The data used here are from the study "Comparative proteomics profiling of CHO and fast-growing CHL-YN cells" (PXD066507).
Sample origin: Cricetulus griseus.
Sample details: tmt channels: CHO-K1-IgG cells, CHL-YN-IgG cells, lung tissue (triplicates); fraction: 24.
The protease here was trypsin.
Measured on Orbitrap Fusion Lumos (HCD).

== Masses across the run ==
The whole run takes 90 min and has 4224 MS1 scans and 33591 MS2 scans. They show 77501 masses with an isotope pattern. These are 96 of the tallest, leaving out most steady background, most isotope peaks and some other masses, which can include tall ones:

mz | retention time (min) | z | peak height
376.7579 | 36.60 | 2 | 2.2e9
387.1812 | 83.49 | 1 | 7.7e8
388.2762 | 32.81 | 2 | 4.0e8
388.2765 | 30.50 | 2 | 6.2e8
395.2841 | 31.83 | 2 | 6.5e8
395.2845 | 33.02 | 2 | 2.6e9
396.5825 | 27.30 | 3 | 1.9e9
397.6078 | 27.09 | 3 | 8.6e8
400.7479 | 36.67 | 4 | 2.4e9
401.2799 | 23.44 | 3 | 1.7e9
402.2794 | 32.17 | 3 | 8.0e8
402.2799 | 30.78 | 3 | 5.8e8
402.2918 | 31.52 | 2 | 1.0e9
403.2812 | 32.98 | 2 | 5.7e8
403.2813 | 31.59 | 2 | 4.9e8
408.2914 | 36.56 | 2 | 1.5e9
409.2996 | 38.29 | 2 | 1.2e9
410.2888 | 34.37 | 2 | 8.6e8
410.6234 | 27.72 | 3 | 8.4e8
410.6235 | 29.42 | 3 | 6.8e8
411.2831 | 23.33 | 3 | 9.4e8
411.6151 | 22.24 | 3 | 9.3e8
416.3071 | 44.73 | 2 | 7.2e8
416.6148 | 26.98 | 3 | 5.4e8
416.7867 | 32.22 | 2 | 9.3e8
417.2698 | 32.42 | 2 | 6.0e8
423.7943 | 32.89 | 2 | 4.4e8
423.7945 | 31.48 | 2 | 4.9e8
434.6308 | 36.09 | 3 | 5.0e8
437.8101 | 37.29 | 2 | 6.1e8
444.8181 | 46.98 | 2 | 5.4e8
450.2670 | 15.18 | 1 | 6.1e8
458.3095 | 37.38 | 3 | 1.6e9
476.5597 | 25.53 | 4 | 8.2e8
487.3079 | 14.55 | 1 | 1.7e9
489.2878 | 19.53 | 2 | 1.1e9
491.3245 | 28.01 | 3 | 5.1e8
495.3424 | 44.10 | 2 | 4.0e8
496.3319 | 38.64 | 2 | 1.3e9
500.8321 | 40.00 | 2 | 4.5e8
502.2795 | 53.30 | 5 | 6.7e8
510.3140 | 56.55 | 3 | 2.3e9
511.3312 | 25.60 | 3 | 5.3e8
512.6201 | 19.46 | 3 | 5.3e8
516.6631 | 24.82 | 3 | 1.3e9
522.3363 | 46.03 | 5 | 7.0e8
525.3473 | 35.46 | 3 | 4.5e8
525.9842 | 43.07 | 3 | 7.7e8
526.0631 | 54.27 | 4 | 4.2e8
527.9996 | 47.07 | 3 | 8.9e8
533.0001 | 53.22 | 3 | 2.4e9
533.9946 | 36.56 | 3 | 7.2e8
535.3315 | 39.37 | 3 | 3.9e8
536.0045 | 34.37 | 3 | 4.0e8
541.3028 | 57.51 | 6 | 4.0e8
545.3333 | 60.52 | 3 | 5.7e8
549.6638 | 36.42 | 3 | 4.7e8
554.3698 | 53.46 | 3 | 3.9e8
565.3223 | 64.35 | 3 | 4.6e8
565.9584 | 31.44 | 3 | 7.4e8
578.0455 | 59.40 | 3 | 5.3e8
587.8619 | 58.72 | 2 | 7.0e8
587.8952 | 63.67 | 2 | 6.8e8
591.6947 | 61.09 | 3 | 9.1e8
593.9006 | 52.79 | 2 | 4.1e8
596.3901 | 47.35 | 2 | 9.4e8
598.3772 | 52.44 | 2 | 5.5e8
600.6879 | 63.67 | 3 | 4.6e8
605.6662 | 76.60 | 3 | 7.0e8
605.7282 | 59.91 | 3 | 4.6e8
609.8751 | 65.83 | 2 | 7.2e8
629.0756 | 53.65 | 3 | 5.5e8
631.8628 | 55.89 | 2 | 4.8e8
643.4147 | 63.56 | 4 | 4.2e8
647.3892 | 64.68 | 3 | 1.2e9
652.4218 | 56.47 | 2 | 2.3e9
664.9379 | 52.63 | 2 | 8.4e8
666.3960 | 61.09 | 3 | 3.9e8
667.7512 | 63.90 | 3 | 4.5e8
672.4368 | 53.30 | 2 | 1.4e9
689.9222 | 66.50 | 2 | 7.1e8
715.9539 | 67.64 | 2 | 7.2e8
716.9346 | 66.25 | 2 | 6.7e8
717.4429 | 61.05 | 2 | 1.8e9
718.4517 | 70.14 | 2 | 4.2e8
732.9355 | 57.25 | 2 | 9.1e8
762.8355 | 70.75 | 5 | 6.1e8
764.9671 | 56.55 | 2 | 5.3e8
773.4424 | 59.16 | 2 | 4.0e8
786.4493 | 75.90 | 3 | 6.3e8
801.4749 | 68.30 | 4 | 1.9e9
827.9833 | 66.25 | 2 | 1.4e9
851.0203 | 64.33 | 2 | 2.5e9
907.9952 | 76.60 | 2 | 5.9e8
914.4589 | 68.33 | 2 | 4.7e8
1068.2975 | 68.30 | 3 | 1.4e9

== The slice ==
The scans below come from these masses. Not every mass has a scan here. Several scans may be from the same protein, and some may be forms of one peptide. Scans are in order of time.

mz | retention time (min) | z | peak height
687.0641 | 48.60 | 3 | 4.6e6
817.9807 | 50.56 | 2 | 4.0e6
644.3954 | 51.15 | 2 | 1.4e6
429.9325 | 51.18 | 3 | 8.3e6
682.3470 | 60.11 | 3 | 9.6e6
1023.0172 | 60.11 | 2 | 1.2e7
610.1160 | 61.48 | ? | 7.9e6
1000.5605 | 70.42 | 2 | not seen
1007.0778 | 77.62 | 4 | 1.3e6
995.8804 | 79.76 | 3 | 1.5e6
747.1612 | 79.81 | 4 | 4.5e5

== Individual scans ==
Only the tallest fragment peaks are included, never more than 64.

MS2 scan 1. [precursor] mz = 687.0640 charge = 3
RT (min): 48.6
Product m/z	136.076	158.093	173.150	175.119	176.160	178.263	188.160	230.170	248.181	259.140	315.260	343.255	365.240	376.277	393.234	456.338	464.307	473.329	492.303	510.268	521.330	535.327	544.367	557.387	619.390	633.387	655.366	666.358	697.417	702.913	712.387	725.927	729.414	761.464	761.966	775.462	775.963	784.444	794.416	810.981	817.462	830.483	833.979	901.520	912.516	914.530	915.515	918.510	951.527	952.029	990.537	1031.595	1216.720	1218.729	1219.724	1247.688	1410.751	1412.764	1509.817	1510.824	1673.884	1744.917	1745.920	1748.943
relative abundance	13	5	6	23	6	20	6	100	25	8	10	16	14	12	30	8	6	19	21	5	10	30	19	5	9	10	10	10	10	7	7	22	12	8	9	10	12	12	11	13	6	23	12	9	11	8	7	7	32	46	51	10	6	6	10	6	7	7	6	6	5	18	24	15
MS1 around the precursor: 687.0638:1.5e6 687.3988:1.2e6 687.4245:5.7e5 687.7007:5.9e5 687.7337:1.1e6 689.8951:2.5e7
Annotation: immonium Y 136.076; y1-NH3 158.093; y1 175.119; intact tag 230.170; y2-NH3 259.140; a1 365.240; b1 393.234; a2 464.307; b2 492.303; y4 510.268; b5^2 535.327; b7^2 633.387; b3 655.366; y6 666.358; b8^2 697.417; y11^2 702.913; b4 712.387; b9^2 725.927; b10^2 775.462; b10^2 iso1 775.963; y12^2 784.444; y7 794.416; b11^2 810.981; y13^2 833.979; y9 990.537
Peptide matches: {"(tmt)-YVYGK(tmt)PVQGVAYTR": "99%"}
From: Complement C4-A isoform X2 (C4a, A0A8C2MLA8)

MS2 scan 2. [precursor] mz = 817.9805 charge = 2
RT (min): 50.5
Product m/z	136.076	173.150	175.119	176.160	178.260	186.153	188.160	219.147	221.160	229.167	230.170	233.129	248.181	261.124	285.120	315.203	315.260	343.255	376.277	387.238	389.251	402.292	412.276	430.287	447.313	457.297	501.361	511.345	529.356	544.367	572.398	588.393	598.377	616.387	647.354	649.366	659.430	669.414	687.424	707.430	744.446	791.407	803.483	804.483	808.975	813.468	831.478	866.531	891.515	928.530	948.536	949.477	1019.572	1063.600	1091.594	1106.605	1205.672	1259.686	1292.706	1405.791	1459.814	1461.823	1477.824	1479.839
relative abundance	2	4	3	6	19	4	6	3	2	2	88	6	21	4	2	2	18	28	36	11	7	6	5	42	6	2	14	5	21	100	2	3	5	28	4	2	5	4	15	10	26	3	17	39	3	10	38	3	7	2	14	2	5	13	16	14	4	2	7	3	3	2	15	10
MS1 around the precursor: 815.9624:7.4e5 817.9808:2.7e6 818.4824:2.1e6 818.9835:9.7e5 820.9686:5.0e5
Annotation: immonium Y 136.076; intact tag 230.170; internal PY-CO 233.129; internal PY 261.124; a1 315.260; b1 343.255; y1 376.277; a2 402.292; b2-H2O 412.276; b2 430.287; y2 447.313; a3 501.361; b3-H2O 511.345; b3 529.356; y3 544.367; a4 588.393; b4-H2O 598.377; b4 616.387; a5 659.430; b5-H2O 669.414; b5 687.424; y4 707.430; b6 744.446; a7 803.483; y5 804.483; precursor-H2O^2 808.975; b7-H2O 813.468; b7 831.478; y6 891.515; b8 928.530; y7 948.536; y8 1019.572; a9 1063.600; b9 1091.594; y9 1106.605; y10 1205.672; b11 1259.686; y11 1292.706
Peptide matches: {"(tmt)-LSVSAGSPYPAK(tmt)": "99%"}
From: Complement C4-A isoform X2 (C4a, A0A8C2MLA8)

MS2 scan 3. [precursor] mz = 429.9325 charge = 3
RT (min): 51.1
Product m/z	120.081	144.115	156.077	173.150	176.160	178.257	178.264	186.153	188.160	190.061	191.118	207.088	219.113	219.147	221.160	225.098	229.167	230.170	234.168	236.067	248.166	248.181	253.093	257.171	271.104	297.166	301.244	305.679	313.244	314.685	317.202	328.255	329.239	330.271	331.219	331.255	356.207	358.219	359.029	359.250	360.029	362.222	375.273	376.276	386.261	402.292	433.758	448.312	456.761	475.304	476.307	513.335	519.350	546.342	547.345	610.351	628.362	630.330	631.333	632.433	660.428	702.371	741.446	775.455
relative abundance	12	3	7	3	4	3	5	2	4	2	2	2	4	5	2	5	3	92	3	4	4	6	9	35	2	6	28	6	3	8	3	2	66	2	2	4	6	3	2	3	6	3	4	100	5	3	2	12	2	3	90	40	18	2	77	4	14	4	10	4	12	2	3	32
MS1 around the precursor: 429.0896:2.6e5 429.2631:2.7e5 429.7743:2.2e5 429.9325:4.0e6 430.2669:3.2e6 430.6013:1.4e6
Annotation: immonium F 120.081; internal FA-CO 191.118; internal FA 219.113; internal DH-CO 225.098; intact tag 230.170; internal DH 253.093; y2^2 257.171; a1 301.244; y3-H2O^2 305.679; y3^2 314.685; b1 329.239; y1-NH3 359.250; y4-H2O^2 362.222; y1 376.276; a2 448.312; b6^2 456.761; b2 476.307; y2 513.335; a3 519.350; b3 547.345; y3-H2O 610.351; y3 628.362; a4 632.433; b4 660.428; y4 741.446; b5 775.455
Peptide matches: {"(tmt)-VFALDHK(tmt)": "99%"}
From: Complement C4-A isoform X2 (C4a, A0A8C2MLA8)

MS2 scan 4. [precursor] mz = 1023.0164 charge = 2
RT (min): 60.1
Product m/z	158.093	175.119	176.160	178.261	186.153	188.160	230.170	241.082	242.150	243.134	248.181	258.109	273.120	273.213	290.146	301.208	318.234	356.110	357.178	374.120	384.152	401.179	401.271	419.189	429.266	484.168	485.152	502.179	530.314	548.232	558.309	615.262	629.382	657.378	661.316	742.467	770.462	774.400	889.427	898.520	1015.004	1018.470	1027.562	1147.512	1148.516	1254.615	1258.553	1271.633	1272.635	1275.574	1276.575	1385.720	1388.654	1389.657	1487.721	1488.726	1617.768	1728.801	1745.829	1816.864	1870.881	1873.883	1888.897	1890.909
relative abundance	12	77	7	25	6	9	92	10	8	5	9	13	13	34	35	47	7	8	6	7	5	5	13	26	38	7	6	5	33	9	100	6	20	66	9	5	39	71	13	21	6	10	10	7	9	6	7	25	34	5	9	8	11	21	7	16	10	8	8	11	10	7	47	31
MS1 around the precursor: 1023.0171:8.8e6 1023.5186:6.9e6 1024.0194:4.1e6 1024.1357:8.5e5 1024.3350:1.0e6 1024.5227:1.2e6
Annotation: y1-NH3 158.093; y1 175.119; intact tag 230.170; internal LQ 242.150; internal IE 243.134; internal QE 258.109; y2-NH3 273.120; a1 273.213; y2 290.146; b1 301.208; internal EED-H2O 356.110; internal QEV 357.178; internal EED 374.120; y3-H2O 401.179; a2 401.271; y3 419.189; b2 429.266; internal QEED 502.179; a3 530.314; y4 548.232; b3 558.309; a4 629.382; b4 657.378; y5 661.316; a5 742.467; b5 770.462; y6 774.400; y7 889.427; b6 898.520; y8 1018.470; b7 1027.562; y9 1147.512; y9 iso1 1148.516; b9-NH3 1254.615; y10-NH3 1258.553; b9 1271.633; b9 iso1 1272.635; y10 1275.574; y11 1388.654; y12 1487.721
Peptide matches: {"(tmt)-AQEVLQEEDLIEEDR": "99%"}
From: Complement C4-A isoform X2 (C4a, A0A8C2MLA8)

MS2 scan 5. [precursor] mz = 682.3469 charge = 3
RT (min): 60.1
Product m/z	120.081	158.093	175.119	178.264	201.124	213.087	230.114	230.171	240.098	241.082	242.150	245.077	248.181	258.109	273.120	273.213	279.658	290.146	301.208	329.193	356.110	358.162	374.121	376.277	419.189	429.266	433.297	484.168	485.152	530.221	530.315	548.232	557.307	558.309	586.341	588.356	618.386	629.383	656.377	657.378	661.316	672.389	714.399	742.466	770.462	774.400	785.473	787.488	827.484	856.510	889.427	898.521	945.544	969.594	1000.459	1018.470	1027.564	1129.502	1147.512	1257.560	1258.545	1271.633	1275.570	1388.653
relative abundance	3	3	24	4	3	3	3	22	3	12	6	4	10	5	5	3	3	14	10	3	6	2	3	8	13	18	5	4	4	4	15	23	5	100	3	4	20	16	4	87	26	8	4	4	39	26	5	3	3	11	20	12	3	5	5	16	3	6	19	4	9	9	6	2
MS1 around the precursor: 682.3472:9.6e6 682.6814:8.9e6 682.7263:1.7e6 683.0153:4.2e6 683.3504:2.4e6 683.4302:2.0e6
The same neutral mass as scan 4, at another charge and at about the same time. Shared peaks include scan 4's y4, y5, y6, y7, y8, y9, y10 and y11.
Annotation: y1-NH3 158.093; y1 175.119; internal QE-CO 230.114; intact tag 230.171; internal QE-H2O 240.098; internal LQ 242.150; internal ED 245.077; internal QE 258.109; y2-NH3 273.120; a1 273.213; y2 290.146; b1 301.208; internal EED-H2O 356.110; internal EDL 358.162; internal EED 374.121; y3 419.189; b2 429.266; y4-H2O 530.221; a3 530.315; y4 548.232; b3 558.309; a4 629.383; b4 657.378; y5 661.316; a5 742.466; b5 770.462; y6 774.400; y7 889.427; b6 898.521; y8-H2O 1000.459; y8 1018.470; b7 1027.564; y9-H2O 1129.502; y9 1147.512; y10-H2O 1257.560; y10-NH3 1258.545; b9 1271.633; y10 1275.570; y11 1388.653
Peptide matches: {"(tmt)-AQEVLQEEDLIEEDR": "99%"}
From: Complement C4-A isoform X2 (C4a, A0A8C2MLA8)

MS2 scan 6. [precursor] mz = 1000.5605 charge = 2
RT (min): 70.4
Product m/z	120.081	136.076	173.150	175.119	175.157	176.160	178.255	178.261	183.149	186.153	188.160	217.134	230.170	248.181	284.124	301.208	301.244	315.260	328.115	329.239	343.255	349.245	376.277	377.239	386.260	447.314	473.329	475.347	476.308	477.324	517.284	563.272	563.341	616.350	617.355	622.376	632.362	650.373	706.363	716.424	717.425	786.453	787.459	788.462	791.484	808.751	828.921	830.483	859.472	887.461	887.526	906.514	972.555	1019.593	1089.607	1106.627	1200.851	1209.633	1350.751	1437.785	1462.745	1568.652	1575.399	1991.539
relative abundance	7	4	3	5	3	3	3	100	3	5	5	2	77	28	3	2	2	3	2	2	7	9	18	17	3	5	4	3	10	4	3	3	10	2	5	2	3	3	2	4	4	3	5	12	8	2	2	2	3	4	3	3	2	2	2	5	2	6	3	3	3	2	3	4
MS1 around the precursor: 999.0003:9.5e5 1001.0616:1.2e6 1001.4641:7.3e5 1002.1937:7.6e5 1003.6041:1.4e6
Annotation: immonium F 120.081; intact tag 230.170; a1 349.245; y1 376.277; b1 377.239; b2 476.308; y2 477.324; b3 563.341; a4 622.376; b4-H2O 632.362; b4 650.373; y5 791.484; y6 906.514; y7 1019.593; y8-NH3 1089.607; y8 1106.627; b9 1209.633; y10 1350.751; y11 1437.785
Peptide matches: {"(tmt)-FVSSPFSLDLSNTK(tmt)": "99%"}
From: Complement C4-A isoform X2 (C4a, A0A8C2MLA8)

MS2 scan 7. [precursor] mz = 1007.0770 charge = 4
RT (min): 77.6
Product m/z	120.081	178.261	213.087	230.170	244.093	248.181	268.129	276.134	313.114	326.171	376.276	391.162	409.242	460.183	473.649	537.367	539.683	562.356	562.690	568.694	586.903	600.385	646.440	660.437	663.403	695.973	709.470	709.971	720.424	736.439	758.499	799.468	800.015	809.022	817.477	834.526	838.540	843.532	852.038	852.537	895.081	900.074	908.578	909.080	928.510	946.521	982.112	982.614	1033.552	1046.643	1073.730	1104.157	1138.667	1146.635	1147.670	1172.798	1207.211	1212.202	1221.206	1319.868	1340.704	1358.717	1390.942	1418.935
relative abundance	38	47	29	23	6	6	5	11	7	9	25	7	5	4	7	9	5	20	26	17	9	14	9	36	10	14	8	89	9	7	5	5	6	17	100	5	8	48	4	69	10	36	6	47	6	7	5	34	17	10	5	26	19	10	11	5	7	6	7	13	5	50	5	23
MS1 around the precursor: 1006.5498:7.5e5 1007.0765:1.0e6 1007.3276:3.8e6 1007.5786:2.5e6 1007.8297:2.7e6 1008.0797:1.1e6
Annotation: immonium F 120.081; internal PD 213.087; intact tag 230.170; internal QD 244.093; internal FQ 276.134; internal IPD 326.171; y1 376.276; internal FQD 391.162; y5^2 409.242; b6^3 473.649; b3^2 537.367; b8^3 539.683; y2 562.356; b9^3 568.694; b4^2 586.903; b5^2 660.437; y3 663.403; b6^2 709.971; y4 720.424; b13^3 736.439; b7^2 758.499; y5-H2O 799.468; b8-H2O^2 800.015; b8^2 809.022; y5 817.477; b9-H2O^2 843.532; b9^2 852.537; b10-H2O^2 900.074; b10^2 909.080; y6-H2O 928.510; y6 946.521; b11^2 982.614; y7 1033.552; b12^2 1046.643; b3 1073.730; b13^2 1104.157; b14-H2O^2 1138.667; y8 1146.635; b14^2 1147.670; b4 1172.798; b15-H2O^2 1212.202; b15^2 1221.206; b5 1319.868; y10-H2O 1340.704; y10 1358.717; a6 1390.942; b6 1418.935
Peptide matches: {"(tmt)-K(tmt)K(tmt)EVFVPTSIFQDSFIIPDISEPGTWK(tmt)": "99%"}
From: Complement C4-A isoform X2 (C4a, A0A8C2MLA8)

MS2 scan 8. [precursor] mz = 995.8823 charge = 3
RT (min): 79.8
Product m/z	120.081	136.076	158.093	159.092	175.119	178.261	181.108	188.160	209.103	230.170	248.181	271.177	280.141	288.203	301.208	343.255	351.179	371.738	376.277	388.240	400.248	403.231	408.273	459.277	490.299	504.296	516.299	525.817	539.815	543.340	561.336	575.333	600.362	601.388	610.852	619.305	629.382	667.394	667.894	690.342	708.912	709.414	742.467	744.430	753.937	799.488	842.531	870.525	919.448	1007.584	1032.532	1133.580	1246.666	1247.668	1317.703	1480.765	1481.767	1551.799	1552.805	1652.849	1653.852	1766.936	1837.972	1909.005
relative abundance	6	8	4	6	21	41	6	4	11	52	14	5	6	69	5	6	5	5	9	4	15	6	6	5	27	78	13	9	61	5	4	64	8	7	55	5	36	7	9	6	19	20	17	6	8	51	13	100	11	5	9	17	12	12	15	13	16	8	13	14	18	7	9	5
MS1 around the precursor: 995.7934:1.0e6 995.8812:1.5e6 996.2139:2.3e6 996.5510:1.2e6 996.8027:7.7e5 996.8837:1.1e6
Annotation: immonium Y 136.076; y1-NH3 158.093; y1 175.119; internal AH-CO 181.108; internal AH 209.103; intact tag 230.170; y2-NH3 271.177; internal AHA 280.141; y2 288.203; b1 301.208; internal AHAA 351.179; b2 388.240; y3 403.231; b3 459.277; b9^2 504.296; b4 516.299; b10^2 539.815; b11^2 575.333; a5 601.388; b12^2 610.852; y5 619.305; b5 629.382; b13^2 667.394; b13^2 iso1 667.894; y6 690.342; b14-H2O^2 708.912; b14-H2O^2 iso1 709.414; b6 742.467; b15-H2O^2 744.430; b7 799.488; a8 842.531; b8 870.525; y8 919.448; b9 1007.584; y9 1032.532; y10 1133.580; y11 1246.666; y11 iso1 1247.668; y12 1317.703; y13 1480.765; y13 iso1 1481.767; y14 1551.799; y14 iso1 1552.805; y15 1652.849; y15 iso1 1653.852
Peptide matches: {"(tmt)-ASAGLLGAHAAAITAYALTLTQASEDLR": "99%"}
From: Complement C4-A isoform X2 (C4a, A0A8C2MLA8)

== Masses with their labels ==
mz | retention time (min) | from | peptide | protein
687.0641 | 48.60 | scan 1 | (tmt)-YVYGK(tmt)PVQGVAYTR | C4a
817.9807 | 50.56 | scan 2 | (tmt)-LSVSAGSPYPAK(tmt) | C4a
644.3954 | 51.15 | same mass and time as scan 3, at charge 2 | (tmt)-VFALDHK(tmt) | C4a
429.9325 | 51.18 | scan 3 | (tmt)-VFALDHK(tmt) | C4a
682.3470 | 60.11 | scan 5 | (tmt)-AQEVLQEEDLIEEDR | C4a
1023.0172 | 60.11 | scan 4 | (tmt)-AQEVLQEEDLIEEDR | C4a
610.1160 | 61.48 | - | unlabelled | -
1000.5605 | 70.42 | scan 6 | (tmt)-FVSSPFSLDLSNTK(tmt) | C4a
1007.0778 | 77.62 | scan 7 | (tmt)-K(tmt)K(tmt)EVFVPTSIFQDSFIIPDISEPGTWK(tmt) | C4a
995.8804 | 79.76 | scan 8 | (tmt)-ASAGLLGAHAAAITAYALTLTQASEDLR | C4a
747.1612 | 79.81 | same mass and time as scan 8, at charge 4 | (tmt)-ASAGLLGAHAAAITAYALTLTQASEDLR | C4a

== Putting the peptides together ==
- Scans 1, 2, 3, 4, 5, 6, 7 and 8: 7 peptides of Complement C4-A isoform X2 (C4a, A0A8C2MLA8). These scans cover residues 158-164, 186-212, 268-281, 360-373, 441-452, 751-765 and 1175-1202 of its 1735 residues.